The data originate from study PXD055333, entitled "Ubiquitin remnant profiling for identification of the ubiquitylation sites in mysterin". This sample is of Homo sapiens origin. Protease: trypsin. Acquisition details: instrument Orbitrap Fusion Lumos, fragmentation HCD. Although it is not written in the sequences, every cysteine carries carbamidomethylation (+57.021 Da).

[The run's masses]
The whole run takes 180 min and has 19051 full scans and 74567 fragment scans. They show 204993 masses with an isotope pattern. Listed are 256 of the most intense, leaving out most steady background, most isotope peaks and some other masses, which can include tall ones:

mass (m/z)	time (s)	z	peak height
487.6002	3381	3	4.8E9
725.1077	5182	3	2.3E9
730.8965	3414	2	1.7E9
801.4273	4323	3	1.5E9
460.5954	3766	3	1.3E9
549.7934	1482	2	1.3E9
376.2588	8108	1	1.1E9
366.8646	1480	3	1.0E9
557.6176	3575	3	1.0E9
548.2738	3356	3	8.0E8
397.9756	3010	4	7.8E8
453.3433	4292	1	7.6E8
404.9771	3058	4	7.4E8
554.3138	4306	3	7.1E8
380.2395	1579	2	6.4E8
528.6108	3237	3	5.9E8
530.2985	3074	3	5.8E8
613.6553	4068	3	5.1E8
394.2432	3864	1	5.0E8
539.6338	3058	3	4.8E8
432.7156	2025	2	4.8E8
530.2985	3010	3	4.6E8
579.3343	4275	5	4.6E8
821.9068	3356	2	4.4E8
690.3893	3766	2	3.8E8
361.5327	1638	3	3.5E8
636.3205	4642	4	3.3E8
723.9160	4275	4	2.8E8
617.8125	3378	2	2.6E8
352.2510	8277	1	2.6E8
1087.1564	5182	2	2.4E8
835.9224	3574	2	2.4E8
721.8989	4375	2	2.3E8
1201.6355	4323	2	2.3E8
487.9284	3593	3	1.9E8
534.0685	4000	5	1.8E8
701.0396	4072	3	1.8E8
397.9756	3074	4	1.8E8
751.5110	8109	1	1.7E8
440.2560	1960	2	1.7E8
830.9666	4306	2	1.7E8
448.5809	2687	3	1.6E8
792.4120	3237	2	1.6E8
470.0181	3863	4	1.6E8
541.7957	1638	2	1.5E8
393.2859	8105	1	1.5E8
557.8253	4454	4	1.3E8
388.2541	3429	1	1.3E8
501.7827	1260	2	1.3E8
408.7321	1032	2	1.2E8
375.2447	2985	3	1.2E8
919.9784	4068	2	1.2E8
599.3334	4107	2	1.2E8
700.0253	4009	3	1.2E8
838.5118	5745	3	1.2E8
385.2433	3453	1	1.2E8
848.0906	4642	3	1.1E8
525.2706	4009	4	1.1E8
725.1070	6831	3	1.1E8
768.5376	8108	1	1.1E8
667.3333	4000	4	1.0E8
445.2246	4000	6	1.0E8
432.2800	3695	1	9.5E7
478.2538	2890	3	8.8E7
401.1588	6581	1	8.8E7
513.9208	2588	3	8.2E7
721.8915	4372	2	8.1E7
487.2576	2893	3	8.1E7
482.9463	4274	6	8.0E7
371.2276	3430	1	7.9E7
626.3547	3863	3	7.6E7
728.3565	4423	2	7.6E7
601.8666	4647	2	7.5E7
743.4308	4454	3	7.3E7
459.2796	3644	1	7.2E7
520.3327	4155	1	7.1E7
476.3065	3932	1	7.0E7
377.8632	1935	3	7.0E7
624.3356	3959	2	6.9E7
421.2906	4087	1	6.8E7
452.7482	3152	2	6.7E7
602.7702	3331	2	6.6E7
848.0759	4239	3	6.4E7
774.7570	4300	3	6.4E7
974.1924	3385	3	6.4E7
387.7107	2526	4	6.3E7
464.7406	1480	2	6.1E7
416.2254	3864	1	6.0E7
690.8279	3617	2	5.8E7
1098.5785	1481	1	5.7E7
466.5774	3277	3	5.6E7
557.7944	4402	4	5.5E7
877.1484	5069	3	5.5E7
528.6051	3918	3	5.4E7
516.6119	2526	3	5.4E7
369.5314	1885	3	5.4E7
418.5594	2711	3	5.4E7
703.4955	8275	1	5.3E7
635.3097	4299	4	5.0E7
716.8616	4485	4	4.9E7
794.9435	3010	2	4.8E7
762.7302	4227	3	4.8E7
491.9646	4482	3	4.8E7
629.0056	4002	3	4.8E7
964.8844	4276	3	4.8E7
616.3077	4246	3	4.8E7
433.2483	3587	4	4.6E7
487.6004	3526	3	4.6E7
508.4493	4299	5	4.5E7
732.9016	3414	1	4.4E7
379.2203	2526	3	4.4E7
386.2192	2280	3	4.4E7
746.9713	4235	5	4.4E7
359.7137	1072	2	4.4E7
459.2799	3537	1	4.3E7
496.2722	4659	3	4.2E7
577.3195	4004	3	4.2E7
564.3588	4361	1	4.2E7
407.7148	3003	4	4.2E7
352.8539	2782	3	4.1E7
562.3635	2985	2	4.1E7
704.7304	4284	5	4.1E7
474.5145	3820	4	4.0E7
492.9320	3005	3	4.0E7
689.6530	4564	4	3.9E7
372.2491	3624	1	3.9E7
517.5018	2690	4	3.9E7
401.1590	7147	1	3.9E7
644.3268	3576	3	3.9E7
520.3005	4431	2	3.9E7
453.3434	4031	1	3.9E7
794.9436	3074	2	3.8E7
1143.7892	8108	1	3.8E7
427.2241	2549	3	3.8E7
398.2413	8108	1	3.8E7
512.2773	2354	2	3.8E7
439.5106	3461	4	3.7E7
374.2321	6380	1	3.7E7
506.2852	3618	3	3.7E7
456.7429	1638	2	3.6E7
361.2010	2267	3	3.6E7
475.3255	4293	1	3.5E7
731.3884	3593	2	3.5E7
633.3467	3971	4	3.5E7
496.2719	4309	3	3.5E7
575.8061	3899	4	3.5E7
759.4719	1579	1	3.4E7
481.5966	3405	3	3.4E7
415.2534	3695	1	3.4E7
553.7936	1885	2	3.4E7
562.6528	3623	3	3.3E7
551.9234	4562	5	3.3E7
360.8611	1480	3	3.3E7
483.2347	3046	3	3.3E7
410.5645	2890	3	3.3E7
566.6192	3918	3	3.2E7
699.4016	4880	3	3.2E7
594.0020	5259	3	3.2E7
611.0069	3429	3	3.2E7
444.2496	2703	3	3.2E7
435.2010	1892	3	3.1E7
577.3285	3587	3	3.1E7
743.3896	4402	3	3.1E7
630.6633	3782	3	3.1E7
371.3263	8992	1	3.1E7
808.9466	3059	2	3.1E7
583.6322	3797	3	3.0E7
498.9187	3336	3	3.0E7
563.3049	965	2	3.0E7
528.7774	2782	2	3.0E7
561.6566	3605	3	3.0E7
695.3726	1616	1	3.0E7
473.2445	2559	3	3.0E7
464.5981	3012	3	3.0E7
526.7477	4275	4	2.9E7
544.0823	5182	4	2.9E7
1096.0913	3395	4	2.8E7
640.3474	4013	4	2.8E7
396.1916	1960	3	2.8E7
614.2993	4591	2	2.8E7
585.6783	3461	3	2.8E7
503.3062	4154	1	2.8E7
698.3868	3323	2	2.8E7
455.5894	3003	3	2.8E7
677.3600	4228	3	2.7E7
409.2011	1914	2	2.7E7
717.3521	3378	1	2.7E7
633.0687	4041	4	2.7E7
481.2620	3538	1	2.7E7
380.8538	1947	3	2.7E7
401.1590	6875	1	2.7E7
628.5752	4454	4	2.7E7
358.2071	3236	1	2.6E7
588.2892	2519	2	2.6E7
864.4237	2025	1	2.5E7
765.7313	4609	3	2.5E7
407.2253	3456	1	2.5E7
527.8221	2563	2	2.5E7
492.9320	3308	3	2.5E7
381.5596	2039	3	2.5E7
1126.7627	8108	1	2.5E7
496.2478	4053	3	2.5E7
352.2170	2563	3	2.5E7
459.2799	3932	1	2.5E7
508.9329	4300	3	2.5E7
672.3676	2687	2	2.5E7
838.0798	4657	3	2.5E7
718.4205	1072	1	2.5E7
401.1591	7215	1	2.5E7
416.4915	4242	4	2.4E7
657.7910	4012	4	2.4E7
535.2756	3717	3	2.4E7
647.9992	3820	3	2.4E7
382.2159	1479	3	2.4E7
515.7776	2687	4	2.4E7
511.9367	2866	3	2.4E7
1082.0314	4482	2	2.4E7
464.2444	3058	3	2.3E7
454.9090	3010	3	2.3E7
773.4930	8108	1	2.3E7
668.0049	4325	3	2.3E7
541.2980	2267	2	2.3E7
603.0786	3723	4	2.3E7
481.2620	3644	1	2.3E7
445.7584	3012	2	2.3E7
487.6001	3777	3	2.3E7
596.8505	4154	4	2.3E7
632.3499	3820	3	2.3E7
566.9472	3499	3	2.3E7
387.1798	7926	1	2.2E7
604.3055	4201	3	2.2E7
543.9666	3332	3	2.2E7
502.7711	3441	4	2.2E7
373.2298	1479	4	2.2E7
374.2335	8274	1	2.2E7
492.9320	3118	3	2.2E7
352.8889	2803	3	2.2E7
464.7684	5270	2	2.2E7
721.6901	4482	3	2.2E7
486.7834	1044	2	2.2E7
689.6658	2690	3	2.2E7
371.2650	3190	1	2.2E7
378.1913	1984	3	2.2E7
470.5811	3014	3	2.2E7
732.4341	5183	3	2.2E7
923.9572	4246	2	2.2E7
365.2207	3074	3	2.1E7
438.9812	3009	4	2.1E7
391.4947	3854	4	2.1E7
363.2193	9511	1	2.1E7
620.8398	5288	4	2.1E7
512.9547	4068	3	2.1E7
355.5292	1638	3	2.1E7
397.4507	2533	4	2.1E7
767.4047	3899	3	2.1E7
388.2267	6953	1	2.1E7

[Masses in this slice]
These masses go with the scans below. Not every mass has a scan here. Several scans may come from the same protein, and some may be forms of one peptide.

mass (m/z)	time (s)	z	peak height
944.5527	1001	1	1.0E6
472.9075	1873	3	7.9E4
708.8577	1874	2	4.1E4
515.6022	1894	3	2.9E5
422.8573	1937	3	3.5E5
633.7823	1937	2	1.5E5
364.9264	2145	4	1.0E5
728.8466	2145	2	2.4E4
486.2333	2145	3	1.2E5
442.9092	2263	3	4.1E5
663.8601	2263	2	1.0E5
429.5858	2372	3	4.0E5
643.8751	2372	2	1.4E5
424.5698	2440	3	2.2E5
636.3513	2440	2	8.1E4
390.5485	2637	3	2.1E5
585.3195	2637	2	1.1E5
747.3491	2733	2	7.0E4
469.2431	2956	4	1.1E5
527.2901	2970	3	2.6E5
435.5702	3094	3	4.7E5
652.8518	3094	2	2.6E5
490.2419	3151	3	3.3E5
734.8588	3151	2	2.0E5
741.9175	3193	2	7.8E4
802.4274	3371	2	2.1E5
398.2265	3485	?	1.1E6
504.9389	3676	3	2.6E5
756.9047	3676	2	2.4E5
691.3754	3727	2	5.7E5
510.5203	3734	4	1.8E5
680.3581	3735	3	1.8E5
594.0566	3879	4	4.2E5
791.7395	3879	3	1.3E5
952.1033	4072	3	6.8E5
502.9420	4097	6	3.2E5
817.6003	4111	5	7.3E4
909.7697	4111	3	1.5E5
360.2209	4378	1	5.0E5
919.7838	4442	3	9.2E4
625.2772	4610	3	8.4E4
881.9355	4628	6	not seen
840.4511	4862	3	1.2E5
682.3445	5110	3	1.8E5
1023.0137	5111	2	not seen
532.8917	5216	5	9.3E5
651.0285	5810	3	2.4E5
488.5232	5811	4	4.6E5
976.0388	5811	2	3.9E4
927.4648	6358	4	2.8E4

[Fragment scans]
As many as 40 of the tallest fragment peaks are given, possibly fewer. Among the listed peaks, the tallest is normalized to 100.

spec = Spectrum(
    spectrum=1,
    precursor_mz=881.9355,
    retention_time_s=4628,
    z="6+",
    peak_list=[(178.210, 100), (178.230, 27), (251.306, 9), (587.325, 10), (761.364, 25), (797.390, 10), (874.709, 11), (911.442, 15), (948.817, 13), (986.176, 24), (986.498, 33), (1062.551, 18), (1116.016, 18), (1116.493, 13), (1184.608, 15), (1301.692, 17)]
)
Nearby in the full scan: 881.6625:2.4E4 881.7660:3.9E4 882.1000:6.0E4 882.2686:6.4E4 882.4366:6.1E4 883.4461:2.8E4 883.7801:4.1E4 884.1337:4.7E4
Likeliest peptide: unassigned

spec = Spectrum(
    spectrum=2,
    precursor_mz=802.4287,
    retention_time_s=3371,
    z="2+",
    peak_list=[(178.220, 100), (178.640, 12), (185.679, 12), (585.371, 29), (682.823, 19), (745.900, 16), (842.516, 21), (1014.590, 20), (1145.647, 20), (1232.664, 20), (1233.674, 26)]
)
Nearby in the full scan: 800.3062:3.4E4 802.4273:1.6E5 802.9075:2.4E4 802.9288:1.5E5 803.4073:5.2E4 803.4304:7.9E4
Likeliest peptide: K(gg)ESMATGSIPITVR (0.90)
Assignments: 585.37 = y5, 842.52 = y8, 1014.59 = y10, 1145.65 = y11, 1232.66 = y12, 1233.67 = y12 iso1

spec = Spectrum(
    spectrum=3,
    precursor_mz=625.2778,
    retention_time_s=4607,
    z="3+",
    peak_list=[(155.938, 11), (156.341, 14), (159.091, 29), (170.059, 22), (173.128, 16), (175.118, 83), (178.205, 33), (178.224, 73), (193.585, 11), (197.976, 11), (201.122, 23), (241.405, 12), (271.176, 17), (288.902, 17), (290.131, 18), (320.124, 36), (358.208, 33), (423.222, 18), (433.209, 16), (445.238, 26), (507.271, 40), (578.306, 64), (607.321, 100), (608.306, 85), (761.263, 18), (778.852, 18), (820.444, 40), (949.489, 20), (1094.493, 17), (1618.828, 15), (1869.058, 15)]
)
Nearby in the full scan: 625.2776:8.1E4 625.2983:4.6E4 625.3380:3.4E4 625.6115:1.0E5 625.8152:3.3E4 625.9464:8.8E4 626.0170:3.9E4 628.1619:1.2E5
Likeliest peptide: WMSEEDFEK(gg)AFNAR (0.90)
Assignments: 159.09 = imm(W), 175.12 = y1, 290.13 = a2, 507.27 = y4, 578.31 = y5, 778.85 = y12 2+, 820.44 = y6, 949.49 = y7

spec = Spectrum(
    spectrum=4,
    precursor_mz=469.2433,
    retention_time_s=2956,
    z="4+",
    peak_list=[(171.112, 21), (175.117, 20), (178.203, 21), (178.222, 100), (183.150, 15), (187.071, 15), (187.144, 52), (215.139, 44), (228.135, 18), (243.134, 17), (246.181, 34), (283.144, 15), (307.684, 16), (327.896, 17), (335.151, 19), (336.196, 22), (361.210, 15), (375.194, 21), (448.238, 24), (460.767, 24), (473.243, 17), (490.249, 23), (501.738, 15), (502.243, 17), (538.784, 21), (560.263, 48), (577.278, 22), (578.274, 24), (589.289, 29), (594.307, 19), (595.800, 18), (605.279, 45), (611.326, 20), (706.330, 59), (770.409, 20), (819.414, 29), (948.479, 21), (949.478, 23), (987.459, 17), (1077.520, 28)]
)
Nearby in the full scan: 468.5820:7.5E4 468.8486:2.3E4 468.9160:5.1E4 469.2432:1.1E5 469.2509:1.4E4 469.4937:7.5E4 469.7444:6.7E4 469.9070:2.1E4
Likeliest peptide: K(gg)DNKVAVGELTDEDVK (0.70) or KDNK(gg)VAVGELTDEDVK (0.20)
Assignments, taking the likeliest candidate: 228.14 = internal AVG, 246.18 = y2, 361.21 = y3, 490.25 = y4, 605.28 = y5, 706.33 = y6, 770.41 = b6, 819.41 = y7, 987.46 = y9-H2O

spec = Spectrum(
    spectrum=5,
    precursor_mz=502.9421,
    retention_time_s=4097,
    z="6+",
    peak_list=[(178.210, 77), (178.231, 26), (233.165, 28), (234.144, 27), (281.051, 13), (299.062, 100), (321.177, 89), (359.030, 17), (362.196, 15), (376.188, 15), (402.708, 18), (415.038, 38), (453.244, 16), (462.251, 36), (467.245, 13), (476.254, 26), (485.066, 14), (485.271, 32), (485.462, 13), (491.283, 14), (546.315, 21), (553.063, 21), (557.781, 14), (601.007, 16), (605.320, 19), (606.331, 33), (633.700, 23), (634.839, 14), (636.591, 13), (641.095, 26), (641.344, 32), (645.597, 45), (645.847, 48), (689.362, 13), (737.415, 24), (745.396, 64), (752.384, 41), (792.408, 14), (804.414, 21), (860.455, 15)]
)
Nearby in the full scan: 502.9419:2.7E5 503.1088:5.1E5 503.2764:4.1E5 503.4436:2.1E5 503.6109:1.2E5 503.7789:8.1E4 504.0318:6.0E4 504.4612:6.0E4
Likeliest peptide: unknown

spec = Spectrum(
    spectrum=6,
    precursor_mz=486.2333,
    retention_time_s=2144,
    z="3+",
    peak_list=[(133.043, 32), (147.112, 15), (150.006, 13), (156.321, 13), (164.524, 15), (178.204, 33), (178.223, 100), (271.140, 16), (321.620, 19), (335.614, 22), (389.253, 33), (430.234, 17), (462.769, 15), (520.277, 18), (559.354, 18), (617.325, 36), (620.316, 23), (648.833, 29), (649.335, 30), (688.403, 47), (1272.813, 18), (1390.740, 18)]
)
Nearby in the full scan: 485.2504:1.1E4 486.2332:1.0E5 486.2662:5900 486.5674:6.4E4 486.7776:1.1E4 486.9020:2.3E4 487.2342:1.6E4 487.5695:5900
Likeliest peptide: CGAEDHVEAVK(gg)K (0.85) or CGAEDHVEAVKK(gg) (0.10)
Assignments, taking the likeliest candidate: 133.04 = a1, 147.11 = y1, 335.61 = b6 2+, 389.25 = y2, 462.77 = y7 2+, 520.28 = y8 2+, 559.35 = y4, 620.32 = y10 2+, 648.83 = y11 2+, 649.34 = y11 2+ iso1, 688.40 = y5

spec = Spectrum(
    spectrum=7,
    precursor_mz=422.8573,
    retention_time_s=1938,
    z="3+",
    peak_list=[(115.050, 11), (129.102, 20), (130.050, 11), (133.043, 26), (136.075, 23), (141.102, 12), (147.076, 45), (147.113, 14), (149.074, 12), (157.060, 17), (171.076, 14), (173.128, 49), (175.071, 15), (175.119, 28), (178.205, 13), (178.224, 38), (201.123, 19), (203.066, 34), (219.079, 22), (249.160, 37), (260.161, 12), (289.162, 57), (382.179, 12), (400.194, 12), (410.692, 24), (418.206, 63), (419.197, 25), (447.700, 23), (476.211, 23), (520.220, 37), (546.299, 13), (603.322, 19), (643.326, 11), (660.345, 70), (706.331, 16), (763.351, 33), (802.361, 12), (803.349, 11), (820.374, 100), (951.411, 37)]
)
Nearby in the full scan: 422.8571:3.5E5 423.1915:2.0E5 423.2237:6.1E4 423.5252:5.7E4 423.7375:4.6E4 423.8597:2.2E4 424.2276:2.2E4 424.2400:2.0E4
Likeliest peptide: ISDMCK(gg)ENR (0.99)
Assignments: 133.04 = imm(C(cam)), 173.13 = a2, 175.07 = internal SD-CO, 175.12 = y1, 201.12 = b2, 203.07 = internal SD, 289.16 = y2, 400.19 = y3-H2O, 410.69 = y5 2+, 418.21 = y3, 476.21 = y6 2+, 643.33 = y4-NH3, 660.35 = y4, 802.36 = y5-H2O, 803.35 = y5-NH3, 820.37 = y5, 951.41 = y6

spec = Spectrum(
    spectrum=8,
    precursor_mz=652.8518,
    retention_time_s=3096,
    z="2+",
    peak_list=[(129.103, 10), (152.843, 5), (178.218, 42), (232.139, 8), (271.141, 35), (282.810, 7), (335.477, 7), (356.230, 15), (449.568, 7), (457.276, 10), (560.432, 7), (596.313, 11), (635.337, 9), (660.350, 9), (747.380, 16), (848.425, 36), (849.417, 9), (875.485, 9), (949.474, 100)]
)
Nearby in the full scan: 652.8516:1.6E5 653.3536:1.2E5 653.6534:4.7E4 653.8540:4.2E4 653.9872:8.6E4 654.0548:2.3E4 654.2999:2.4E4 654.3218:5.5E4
Likeliest peptide: LK(gg)TTSWELGR (0.99)
Assignments: 232.14 = y2, 356.23 = b2, 457.28 = b3, 596.31 = y9 2+, 660.35 = y5, 747.38 = y6, 848.43 = y7, 949.47 = y8

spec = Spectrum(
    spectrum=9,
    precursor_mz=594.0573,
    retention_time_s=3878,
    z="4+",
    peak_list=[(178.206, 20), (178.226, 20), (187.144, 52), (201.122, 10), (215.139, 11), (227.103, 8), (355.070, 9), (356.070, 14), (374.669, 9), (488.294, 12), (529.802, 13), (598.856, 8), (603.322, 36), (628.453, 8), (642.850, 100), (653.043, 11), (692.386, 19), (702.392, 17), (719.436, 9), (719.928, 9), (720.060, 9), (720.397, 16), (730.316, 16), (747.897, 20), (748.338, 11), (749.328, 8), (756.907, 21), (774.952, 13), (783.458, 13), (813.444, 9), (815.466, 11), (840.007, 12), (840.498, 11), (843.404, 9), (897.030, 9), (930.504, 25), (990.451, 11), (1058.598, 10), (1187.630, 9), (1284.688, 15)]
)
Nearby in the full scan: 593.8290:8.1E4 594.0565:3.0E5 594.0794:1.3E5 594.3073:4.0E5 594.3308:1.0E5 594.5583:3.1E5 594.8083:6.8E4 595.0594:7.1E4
Likeliest peptide: FGAQQDTIEVPEKDLVDK(gg)AR (0.99)
Assignments: 187.14 = internal TI-CO, 215.14 = internal TI, 227.10 = internal PE, 488.29 = y3, 529.80 = y8 2+, 603.32 = y4, 642.85 = y10 2+, 692.39 = y11 2+, 702.39 = y5, 730.32 = b7-H2O, 747.90 = y12-H2O 2+, 748.34 = b7, 756.91 = y12 2+, 813.44 = y13 2+, 815.47 = y6, 843.40 = b8-H2O, 930.50 = y7, 990.45 = b9, 1058.60 = y8, 1187.63 = y9, 1284.69 = y10

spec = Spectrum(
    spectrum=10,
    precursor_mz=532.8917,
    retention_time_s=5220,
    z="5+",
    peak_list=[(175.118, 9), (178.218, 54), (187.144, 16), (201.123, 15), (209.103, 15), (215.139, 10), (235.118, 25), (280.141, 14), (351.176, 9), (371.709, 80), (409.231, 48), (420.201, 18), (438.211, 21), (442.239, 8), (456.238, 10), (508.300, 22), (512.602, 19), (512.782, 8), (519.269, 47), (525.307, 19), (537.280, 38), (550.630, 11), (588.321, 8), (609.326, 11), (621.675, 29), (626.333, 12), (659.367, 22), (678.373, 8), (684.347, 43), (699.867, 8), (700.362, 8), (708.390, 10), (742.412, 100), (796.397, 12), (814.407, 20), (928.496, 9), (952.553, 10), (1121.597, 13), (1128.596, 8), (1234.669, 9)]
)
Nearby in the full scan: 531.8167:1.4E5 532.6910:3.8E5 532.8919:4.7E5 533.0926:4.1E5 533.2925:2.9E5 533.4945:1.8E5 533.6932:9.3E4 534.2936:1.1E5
Likeliest peptide: AHAASVFLTLLHFDSPPIPHVPHR at M+1 (0.90)
Assignments: 175.12 = y1, 187.14 = internal LT-CO, 209.10 = b2, 215.14 = internal LT, 235.12 = internal PH, 280.14 = b3, 351.18 = b4, 371.71 = y6 2+, 409.23 = y3, 420.20 = b5-H2O, 438.21 = b5, 508.30 = y4, 512.60 = y13 3+, 519.27 = b6-H2O, 525.31 = y9 2+, 537.28 = b6, 621.68 = y16 3+, 626.33 = y11 2+, 659.37 = y17 3+, 684.35 = b7, 699.87 = y12 2+, 708.39 = y18 3+, 742.41 = y6, 952.55 = y8

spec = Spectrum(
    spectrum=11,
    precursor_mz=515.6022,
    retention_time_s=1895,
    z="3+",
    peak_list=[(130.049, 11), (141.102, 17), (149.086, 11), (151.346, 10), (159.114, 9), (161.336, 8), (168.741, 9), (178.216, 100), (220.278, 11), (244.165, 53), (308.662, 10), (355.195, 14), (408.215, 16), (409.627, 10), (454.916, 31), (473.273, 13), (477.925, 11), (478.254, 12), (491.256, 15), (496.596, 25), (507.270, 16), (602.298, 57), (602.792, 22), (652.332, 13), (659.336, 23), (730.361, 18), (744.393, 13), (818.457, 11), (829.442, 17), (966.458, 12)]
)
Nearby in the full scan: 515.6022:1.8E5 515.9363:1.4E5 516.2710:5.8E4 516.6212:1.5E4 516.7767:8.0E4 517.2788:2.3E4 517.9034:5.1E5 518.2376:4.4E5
Likeliest peptide: KVSSAEGAAK(gg)EEPK (0.85) or anything else (0.15)
Assignments: 244.17 = y2, 355.20 = y3-H2O, 408.22 = y6 2+, 473.27 = b5, 659.34 = b7, 730.36 = b8, 744.39 = y5

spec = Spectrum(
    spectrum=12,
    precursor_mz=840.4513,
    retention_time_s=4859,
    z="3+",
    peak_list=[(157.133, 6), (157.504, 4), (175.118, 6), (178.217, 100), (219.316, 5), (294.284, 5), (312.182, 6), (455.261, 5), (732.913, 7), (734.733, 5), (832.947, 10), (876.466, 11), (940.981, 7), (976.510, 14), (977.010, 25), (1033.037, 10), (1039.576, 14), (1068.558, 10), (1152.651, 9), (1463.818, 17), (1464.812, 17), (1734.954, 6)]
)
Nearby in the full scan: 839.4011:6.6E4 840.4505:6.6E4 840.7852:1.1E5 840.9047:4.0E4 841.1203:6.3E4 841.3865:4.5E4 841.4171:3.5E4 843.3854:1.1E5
Likeliest peptide: ALQAALAESGGSPDVLQMLK(gg)IHR (0.99)
Assignments: 157.13 = a2, 175.12 = y1, 312.18 = y2, 455.26 = b5, 832.95 = y14 2+, 876.47 = y15 2+, 940.98 = y16 2+, 976.51 = y17 2+, 977.01 = y17 2+ iso1, 1033.04 = y18 2+, 1039.58 = y7, 1068.56 = y19 2+, 1152.65 = y8, 1463.82 = y11, 1464.81 = y11 iso1

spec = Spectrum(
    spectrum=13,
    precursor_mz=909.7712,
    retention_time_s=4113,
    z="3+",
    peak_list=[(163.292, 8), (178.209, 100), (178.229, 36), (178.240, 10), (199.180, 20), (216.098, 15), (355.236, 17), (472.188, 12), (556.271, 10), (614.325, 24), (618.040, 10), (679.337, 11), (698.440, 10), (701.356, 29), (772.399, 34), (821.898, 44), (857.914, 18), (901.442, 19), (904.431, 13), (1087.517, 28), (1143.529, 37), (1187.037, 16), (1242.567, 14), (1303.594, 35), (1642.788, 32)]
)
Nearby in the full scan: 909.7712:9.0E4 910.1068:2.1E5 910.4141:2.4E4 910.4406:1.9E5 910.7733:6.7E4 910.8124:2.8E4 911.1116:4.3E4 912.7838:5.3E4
Likeliest peptide: LLQSPCVDTAPK(gg)SEWEASPGGLDR (0.90)
Assignments: 199.18 = a2, 216.10 = internal QS, 355.24 = b3, 472.19 = internal PCVD, 556.27 = internal PK(gg)SE, 614.33 = y6, 701.36 = y7, 772.40 = y8, 821.90 = y14 2+, 901.44 = y9, 1087.52 = y10, 1143.53 = y20 2+, 1187.04 = y21 2+, 1242.57 = y22-NH3 2+, 1303.59 = y12, 1642.79 = y14

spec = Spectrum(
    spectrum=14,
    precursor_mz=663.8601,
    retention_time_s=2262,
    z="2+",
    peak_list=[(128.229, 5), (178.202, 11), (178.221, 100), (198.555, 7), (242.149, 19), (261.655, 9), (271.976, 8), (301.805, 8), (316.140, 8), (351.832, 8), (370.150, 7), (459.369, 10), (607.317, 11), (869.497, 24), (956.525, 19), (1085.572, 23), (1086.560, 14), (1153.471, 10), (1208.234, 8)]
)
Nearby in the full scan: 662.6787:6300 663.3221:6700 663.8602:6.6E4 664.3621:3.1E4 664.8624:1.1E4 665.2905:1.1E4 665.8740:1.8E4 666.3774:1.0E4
Likeliest peptide: IQESPGK(gg)VAAGR (0.90)
Assignments: 242.15 = b2, 607.32 = y11 2+, 869.50 = y8, 956.53 = y9, 1085.57 = y10

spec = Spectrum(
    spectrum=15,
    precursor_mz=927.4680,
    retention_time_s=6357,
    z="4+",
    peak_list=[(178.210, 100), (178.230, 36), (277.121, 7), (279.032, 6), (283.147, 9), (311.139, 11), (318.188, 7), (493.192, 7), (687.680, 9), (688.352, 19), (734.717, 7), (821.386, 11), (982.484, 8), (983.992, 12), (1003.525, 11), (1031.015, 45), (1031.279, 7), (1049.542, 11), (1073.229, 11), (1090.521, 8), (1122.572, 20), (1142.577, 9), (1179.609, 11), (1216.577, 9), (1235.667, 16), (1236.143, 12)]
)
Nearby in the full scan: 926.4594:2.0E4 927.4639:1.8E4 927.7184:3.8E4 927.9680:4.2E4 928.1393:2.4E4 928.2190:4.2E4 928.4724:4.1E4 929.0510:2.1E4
Likeliest peptide: TDFEVLTK(gg)VLQEEPPLLPGHMGFSGDFQSFVK (0.60) or anything else (0.40)
Assignments: 493.19 = b4, 687.68 = y19 3+, 982.48 = y18 2+, 1031.02 = y19 2+, 1179.61 = b20 2+, 1236.14 = b21-H2O 2+

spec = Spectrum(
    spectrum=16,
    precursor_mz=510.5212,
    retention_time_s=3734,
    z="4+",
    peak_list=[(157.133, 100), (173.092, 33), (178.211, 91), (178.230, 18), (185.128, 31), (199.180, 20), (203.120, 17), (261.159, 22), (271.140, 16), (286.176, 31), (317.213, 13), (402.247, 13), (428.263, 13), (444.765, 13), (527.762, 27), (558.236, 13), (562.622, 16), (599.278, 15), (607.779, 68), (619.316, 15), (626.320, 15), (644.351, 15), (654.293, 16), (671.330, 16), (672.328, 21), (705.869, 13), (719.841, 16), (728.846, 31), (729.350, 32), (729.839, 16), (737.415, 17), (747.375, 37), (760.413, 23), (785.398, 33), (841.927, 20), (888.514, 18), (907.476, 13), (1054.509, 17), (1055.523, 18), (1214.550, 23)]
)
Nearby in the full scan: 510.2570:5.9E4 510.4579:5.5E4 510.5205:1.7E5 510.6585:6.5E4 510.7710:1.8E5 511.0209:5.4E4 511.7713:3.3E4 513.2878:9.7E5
Likeliest peptide: ALTALLK(gg)CGAEDHVEAVK (0.90)
Assignments: 157.13 = a2, 173.09 = internal TA, 185.13 = b2, 286.18 = b3, 317.21 = y3, 527.76 = y10 2+, 607.78 = y11 2+, 719.84 = y12-H2O 2+, 728.85 = y12 2+, 729.35 = y12 2+ iso1, 785.40 = y13 2+, 841.93 = y14 2+, 1054.51 = y10, 1214.55 = y11

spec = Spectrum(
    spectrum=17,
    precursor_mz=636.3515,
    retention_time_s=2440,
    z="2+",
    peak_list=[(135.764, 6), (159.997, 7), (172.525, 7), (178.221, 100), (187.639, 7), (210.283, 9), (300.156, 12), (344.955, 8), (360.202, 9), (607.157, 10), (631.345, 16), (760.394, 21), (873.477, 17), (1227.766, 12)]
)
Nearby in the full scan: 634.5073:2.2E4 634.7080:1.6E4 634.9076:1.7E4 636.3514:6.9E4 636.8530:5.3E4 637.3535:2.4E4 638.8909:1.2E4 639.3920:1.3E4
Likeliest peptide: VAEVLEGK(gg)GAGK (0.85) or VAEVLEGKGAGK(gg) (0.05)
Assignments, taking the likeliest candidate: 300.16 = b3, 631.35 = y6, 760.39 = y7, 873.48 = y8

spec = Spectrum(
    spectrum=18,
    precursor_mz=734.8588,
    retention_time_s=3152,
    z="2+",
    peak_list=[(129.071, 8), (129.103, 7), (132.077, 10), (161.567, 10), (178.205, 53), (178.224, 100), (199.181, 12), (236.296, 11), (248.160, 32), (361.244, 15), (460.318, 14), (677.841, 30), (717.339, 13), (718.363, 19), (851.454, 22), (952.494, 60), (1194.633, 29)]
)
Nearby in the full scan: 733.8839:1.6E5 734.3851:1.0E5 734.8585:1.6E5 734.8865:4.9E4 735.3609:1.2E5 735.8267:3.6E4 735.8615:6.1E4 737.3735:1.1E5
Likeliest peptide: NCK(gg)TDFEVLTK (0.99)
Assignments: 129.10 = y1-H2O, 248.16 = y2, 361.24 = y3, 460.32 = y4, 677.84 = y10 2+, 851.45 = y7, 952.49 = y8, 1194.63 = y9

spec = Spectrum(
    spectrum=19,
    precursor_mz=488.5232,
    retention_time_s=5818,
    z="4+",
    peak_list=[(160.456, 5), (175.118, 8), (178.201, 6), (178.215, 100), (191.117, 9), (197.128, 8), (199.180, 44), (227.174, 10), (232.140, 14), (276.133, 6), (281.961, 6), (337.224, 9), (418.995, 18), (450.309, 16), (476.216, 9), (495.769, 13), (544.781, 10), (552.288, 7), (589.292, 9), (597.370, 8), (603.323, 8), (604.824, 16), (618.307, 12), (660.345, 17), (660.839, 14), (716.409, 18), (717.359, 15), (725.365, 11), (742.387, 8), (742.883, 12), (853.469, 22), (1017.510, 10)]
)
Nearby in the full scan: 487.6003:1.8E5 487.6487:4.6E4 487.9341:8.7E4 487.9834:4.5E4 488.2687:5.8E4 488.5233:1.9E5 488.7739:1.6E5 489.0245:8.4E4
Likeliest peptide: QLLLFQFAHHLELWR (0.99)
Assignments: 175.12 = y1, 337.22 = b3-H2O, 450.31 = b4-H2O, 495.77 = y7 2+, 597.37 = b5-H2O, 603.32 = y4, 604.82 = y9 2+, 660.35 = y10-NH3 2+, 716.41 = y5, 742.39 = y11 2+, 742.88 = y11 2+ iso1, 853.47 = y6

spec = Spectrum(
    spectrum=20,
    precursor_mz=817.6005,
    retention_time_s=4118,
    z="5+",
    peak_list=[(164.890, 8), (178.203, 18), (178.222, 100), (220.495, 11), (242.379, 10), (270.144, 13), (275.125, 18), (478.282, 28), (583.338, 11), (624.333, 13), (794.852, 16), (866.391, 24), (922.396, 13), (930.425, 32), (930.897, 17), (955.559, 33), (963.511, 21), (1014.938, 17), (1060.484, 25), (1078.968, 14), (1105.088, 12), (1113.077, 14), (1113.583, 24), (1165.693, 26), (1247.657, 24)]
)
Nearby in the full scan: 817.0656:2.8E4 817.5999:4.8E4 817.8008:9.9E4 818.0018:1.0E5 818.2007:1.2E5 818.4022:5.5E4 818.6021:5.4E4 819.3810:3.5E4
Likeliest peptide: HHPSNKEEEGLAN(deam)GSAAEPAMPNTYGVEPLPQEVLK(gg)K (0.50) or HHPSN(deam)KEEEGLANGSAAEPAMPNTYGVEPLPQEVLK(gg)K (0.10) or anything else (0.40)
Assignments, taking the likeliest candidate: 275.13 = b2, 478.28 = y7 2+, 794.85 = b15 2+, 955.56 = y7, 963.51 = y16 2+, 1113.08 = y19 2+, 1113.58 = y19 2+ iso1, 1165.69 = y9

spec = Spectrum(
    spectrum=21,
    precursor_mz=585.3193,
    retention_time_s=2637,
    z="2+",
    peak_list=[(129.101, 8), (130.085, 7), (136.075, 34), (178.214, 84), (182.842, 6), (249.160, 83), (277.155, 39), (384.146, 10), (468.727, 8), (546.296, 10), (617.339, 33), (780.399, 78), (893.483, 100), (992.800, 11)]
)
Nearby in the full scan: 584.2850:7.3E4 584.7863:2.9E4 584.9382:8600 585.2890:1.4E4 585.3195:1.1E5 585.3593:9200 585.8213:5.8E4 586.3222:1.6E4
Likeliest peptide: YIIYAK(gg)ER (0.99)
Assignments: 136.08 = imm(Y), 249.16 = a2, 277.16 = b2, 546.30 = y3, 617.34 = y4, 780.40 = y5, 893.48 = y6

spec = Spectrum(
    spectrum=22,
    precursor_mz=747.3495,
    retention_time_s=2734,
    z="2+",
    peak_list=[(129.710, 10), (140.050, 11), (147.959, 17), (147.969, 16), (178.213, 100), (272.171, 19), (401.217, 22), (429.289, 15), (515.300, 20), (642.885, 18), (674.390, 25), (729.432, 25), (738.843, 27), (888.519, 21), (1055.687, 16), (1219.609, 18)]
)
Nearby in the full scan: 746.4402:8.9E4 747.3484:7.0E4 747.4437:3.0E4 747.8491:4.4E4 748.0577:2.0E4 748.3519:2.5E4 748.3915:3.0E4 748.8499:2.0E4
Likeliest peptide: CNTDDTIGDLK(gg)K (0.65) or CNTDDTIGDLKK(gg) (0.25)
Assignments, taking the likeliest candidate: 674.39 = y5, 738.84 = parent-NH3 2+, 888.52 = y7, 1219.61 = y10

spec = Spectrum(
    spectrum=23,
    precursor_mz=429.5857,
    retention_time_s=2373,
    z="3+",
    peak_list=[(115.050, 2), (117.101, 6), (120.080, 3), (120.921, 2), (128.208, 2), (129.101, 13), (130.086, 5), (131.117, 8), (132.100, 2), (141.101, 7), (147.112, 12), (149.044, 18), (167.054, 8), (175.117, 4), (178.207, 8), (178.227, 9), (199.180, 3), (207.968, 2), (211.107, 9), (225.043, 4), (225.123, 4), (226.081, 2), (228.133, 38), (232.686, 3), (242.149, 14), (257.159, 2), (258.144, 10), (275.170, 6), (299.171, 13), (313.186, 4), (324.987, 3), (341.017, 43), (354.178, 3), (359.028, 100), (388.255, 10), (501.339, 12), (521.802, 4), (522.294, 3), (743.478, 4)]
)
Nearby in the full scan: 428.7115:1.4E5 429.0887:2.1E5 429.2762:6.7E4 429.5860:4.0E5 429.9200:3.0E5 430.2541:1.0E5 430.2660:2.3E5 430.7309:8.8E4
Likeliest peptide: LQNSTK(gg)ILQK (0.99)
Assignments: 129.10 = y1-H2O, 130.09 = y1-NH3, 147.11 = y1, 225.12 = b2-NH3, 242.15 = b2, 257.16 = y2-H2O, 258.14 = y2-NH3, 275.17 = y2, 388.26 = y3, 501.34 = y4, 743.48 = y5

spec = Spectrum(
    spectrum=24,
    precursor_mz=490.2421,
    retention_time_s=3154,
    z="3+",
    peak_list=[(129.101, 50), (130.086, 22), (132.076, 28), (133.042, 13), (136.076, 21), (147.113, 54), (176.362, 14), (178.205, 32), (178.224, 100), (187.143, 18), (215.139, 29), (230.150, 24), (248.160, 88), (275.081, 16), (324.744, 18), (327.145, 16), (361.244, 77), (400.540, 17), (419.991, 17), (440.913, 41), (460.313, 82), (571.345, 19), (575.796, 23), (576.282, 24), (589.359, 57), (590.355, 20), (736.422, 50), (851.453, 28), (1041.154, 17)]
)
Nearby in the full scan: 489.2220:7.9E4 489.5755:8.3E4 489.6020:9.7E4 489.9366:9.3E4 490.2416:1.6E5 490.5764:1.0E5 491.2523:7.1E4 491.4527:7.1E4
The same neutral mass as scan 18, at another charge and at about the same time. The peaks in common include scan 18's y2, y3, y4 and y7.
Likeliest peptide: NCK(gg)TDFEVLTK (0.99)
Assignments: 129.10 = y1-H2O, 130.09 = y1-NH3, 133.04 = imm(C(cam)), 147.11 = y1, 187.14 = internal LT-CO, 215.14 = internal LT, 230.15 = y2-H2O, 248.16 = y2, 275.08 = b2, 361.24 = y3, 460.31 = y4, 571.35 = y5-H2O, 589.36 = y5, 736.42 = y6, 851.45 = y7

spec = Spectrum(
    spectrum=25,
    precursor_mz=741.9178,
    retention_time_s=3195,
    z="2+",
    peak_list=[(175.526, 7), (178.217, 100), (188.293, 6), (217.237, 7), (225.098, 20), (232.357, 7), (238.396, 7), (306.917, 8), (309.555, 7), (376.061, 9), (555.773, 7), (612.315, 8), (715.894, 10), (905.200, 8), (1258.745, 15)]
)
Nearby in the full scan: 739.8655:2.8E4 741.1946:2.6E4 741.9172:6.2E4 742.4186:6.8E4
Likeliest peptide: SHGTEK(gg)ALTALLK (0.80) or SHGTEKALTALLK(gg) (0.10)
Assignments, taking the likeliest candidate: 225.10 = b2, 555.77 = b10 2+, 612.32 = b11 2+, 1258.75 = y11

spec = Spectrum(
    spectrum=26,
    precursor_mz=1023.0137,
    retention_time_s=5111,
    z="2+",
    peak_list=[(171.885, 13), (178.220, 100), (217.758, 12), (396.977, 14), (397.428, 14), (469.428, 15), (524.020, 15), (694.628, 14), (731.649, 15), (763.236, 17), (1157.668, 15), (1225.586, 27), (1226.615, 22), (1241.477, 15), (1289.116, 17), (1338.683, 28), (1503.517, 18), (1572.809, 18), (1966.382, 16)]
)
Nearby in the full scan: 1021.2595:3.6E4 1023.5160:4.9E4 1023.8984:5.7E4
Likeliest peptide: VMLESFIDTQK(gg)FSVMR (0.60) or anything else (0.40)
Assignments: 1225.59 = y9, 1338.68 = y10, 1572.81 = y12

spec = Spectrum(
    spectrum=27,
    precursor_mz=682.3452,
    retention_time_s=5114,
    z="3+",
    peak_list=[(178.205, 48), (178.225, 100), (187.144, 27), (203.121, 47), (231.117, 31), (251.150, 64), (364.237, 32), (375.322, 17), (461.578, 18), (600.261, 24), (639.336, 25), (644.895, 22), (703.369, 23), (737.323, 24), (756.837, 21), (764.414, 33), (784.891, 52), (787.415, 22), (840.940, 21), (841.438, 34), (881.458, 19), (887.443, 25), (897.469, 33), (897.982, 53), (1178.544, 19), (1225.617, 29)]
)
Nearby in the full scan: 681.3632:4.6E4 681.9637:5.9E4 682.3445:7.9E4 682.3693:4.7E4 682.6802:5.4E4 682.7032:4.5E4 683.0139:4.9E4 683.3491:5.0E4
Likeliest peptide: VMLESFIDTQK(gg)FSVMR (0.90)
Assignments: 203.12 = y3 2+, 231.12 = b2, 639.34 = y5, 881.46 = y6, 1225.62 = y9

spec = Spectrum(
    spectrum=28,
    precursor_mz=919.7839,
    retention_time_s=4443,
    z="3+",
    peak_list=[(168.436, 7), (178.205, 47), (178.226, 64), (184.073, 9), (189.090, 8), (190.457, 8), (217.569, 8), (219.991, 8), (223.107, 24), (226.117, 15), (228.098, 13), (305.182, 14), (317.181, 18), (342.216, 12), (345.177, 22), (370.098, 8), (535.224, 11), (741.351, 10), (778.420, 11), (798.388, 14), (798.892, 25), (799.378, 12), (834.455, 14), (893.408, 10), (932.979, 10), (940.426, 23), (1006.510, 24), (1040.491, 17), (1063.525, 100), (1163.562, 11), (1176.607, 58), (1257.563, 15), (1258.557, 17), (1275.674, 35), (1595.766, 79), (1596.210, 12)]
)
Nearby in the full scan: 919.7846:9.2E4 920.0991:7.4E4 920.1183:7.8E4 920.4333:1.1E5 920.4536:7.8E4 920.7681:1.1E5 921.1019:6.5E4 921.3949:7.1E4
Likeliest peptide: TSGVVTSCTGVLPQLSMVK(gg)YNCNK (0.60) or TSGVVTSCTGVLPQLSMVKYNCNK(gg) (0.30)
Assignments, taking the likeliest candidate: 189.09 = b2, 228.10 = b3-H2O, 317.18 = a4, 345.18 = b4, 535.22 = y4, 741.35 = y11-NH3 2+, 798.39 = y12 2+, 798.89 = y12 2+ iso1, 893.41 = b9, 932.98 = y15 2+, 940.43 = y6, 1063.53 = y17 2+, 1257.56 = y9, 1258.56 = y9 iso1, 1595.77 = y12

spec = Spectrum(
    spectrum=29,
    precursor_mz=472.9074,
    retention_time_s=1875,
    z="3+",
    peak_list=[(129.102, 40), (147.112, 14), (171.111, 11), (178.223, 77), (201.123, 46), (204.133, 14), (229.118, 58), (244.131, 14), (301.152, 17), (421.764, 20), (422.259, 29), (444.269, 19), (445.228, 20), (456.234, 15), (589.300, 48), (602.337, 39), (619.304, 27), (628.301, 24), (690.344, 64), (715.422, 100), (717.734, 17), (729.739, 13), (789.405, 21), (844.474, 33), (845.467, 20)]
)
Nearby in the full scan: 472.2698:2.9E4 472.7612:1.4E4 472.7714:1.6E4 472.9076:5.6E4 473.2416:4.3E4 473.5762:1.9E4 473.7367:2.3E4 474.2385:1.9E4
Likeliest peptide: GK(gg)QAEVANQETK (0.90)
Assignments: 129.10 = y1-H2O, 147.11 = y1, 244.13 = y4-H2O 2+, 301.15 = y5-H2O 2+, 619.30 = y5, 628.30 = b5, 690.34 = y6, 789.41 = y7

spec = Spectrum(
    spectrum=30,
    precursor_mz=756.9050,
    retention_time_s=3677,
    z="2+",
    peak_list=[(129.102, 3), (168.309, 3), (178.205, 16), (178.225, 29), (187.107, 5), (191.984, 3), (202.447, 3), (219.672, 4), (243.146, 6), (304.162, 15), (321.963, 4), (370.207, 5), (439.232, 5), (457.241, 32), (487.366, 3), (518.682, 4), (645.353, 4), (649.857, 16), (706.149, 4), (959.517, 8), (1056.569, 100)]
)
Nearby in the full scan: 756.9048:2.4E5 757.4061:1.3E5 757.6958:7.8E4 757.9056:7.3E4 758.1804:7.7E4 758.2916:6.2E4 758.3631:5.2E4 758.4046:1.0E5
Likeliest peptide: DVK(gg)PSNILLDER (0.90)
Assignments: 187.11 = a2, 304.16 = y2, 439.23 = b3-H2O, 457.24 = b3, 645.35 = y5, 649.86 = y10 2+, 959.52 = y8, 1056.57 = y9

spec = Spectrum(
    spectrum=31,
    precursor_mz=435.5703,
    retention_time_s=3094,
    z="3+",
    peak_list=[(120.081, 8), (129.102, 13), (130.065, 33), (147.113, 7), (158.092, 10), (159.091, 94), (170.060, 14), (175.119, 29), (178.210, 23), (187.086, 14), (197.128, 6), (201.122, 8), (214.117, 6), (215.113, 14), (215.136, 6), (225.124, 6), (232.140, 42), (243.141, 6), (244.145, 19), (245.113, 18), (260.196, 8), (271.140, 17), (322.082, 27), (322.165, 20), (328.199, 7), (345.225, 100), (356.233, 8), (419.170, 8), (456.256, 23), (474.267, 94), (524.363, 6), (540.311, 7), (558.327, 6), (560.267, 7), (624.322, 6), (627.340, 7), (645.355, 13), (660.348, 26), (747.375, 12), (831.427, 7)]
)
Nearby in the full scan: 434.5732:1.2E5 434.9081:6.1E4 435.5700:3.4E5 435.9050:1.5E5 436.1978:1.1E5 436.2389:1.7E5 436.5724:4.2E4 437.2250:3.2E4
The same neutral mass as scan 8, in a different charge state and at about the same time. Shared peaks include scan 8's b2, y2, y5 and y6.
Likeliest peptide: LK(gg)TTSWELGR (0.99)
Assignments: 158.09 = y1-NH3, 159.09 = imm(W), 175.12 = y1, 215.11 = y2-NH3, 232.14 = y2, 322.17 = y5-NH3 2+, 328.20 = y3-NH3, 345.23 = y3, 356.23 = b2, 456.26 = y4-H2O, 474.27 = y4, 540.31 = b4-H2O, 558.33 = b4, 627.34 = b5-H2O, 645.36 = b5, 660.35 = y5, 747.38 = y6, 831.43 = b6

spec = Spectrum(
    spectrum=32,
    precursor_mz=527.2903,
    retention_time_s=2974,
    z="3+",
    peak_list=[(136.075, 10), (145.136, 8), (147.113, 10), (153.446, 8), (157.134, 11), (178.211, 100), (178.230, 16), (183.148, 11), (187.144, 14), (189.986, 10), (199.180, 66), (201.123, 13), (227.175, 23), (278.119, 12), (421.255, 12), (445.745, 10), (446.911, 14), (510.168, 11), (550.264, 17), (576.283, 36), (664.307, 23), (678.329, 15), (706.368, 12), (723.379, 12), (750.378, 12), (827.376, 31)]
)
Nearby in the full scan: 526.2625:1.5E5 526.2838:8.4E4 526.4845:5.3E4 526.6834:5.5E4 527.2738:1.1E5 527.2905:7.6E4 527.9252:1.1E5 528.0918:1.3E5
Likeliest peptide: unidentified

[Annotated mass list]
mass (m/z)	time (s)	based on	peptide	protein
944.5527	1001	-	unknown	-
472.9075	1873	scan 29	GK(gg)QAEVANQETK	HMGN1
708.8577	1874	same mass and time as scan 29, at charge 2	GK(gg)QAEVANQETK	HMGN1
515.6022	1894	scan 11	KVSSAEGAAK(gg)EEPK	HMGN1
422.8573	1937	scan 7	ISDMCK(gg)ENR	MCM2
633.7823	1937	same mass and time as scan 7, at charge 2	ISDMCK(gg)ENR	MCM2
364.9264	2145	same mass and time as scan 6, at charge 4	CGAEDHVEAVK(gg)K (site uncertain)	AARSD1
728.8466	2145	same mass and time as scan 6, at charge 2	CGAEDHVEAVK(gg)K (site uncertain)	AARSD1
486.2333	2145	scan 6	CGAEDHVEAVK(gg)K (site uncertain)	AARSD1
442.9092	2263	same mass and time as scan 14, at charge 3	IQESPGK(gg)VAAGR	MCM2
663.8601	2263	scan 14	IQESPGK(gg)VAAGR	MCM2
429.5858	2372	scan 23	LQNSTK(gg)ILQK	AARSD1
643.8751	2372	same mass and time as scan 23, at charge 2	LQNSTK(gg)ILQK	AARSD1
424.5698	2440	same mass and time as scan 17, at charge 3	VAEVLEGK(gg)GAGK (site uncertain)	AARSD1
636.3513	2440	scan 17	VAEVLEGK(gg)GAGK (site uncertain)	AARSD1
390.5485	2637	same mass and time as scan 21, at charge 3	YIIYAK(gg)ER	MCM2
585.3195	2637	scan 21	YIIYAK(gg)ER	MCM2
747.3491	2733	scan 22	CNTDDTIGDLK(gg)K (site uncertain)	UBL5
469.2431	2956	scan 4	K(gg)DNKVAVGELTDEDVK (site uncertain)	MCM2
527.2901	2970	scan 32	unknown	-
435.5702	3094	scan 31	LK(gg)TTSWELGR	AARSD1
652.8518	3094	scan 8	LK(gg)TTSWELGR	AARSD1
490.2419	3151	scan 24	NCK(gg)TDFEVLTK	MAP2K7
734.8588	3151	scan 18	NCK(gg)TDFEVLTK	MAP2K7
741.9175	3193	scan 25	SHGTEK(gg)ALTALLK (site uncertain)	AARSD1
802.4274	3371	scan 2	K(gg)ESMATGSIPITVR	MCM2
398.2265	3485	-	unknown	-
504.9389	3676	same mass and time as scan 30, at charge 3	DVK(gg)PSNILLDER	MAP2K7
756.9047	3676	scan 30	DVK(gg)PSNILLDER	MAP2K7
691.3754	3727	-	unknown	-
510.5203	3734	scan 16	ALTALLK(gg)CGAEDHVEAVK	AARSD1
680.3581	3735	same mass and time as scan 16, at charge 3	ALTALLK(gg)CGAEDHVEAVK	AARSD1
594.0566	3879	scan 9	FGAQQDTIEVPEKDLVDK(gg)AR	MCM2
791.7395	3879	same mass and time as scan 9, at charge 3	FGAQQDTIEVPEKDLVDK(gg)AR	MCM2
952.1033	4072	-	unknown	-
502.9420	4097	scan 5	unknown	-
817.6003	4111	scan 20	HHPSNKEEEGLAN(deam)GSAAEPAMPNTYGVEPLPQEVLK(gg)K (uncertain)	MCM2, if the peptide is right
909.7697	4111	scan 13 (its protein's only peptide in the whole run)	LLQSPCVDTAPK(gg)SEWEASPGGLDR	SLC38A7 (rests on one peptide)
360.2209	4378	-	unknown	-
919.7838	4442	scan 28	TSGVVTSCTGVLPQLSMVK(gg)YNCNK (site uncertain)	MCM2
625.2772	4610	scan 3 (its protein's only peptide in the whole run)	WMSEEDFEK(gg)AFNAR	PCK1 (rests on one peptide)
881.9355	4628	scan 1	unknown	-
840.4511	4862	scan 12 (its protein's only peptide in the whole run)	ALQAALAESGGSPDVLQMLK(gg)IHR	TRADD (rests on one peptide)
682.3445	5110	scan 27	VMLESFIDTQK(gg)FSVMR	MCM2
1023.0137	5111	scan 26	VMLESFIDTQK(gg)FSVMR (uncertain)	MCM2, if the peptide is right
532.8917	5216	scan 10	AHAASVFLTLLHFDSPPIPHVPHR at M+1	TBCD
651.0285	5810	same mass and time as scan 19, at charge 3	QLLLFQFAHHLELWR	UTP4
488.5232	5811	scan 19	QLLLFQFAHHLELWR	UTP4
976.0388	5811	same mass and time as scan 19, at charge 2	QLLLFQFAHHLELWR	UTP4
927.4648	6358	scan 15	TDFEVLTK(gg)VLQEEPPLLPGHMGFSGDFQSFVK (uncertain)	MAP2K7, if the peptide is right

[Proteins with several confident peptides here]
- Scans 2, 4, 7, 9, 14, 21, 27 and 28: 8 peptides of DNA replication licensing factor MCM2 (MCM2, P49736). These scans cover residues 219-227, 308-331, 378-389, 447-462, 723-730, 752-765, 797-812 and 851-870 of its 904 residues. Scans 20 and 26 may belong here too.
- Scans 6, 8, 16, 17, 23, 25 and 31: 6 peptides of Alanyl-tRNA editing protein Aarsd1 (AARSD1, Q9BTE6). These scans cover residues 125-134, 253-287 and 369-380 of its 412 residues.
- Scans 11 and 29: 2 peptides of Non-histone chromosomal protein HMG-14 (HMGN1, P05114). These scans cover residues 5-18 and 60-71 of its 100 residues.
- Scans 18, 24 and 30: 2 peptides of Dual specificity mitogen-activated protein kinase kinase 7 (MAP2K7, O14733). These scans cover residues 243-254 and 324-334 of its 419 residues. Scan 15 may belong here too.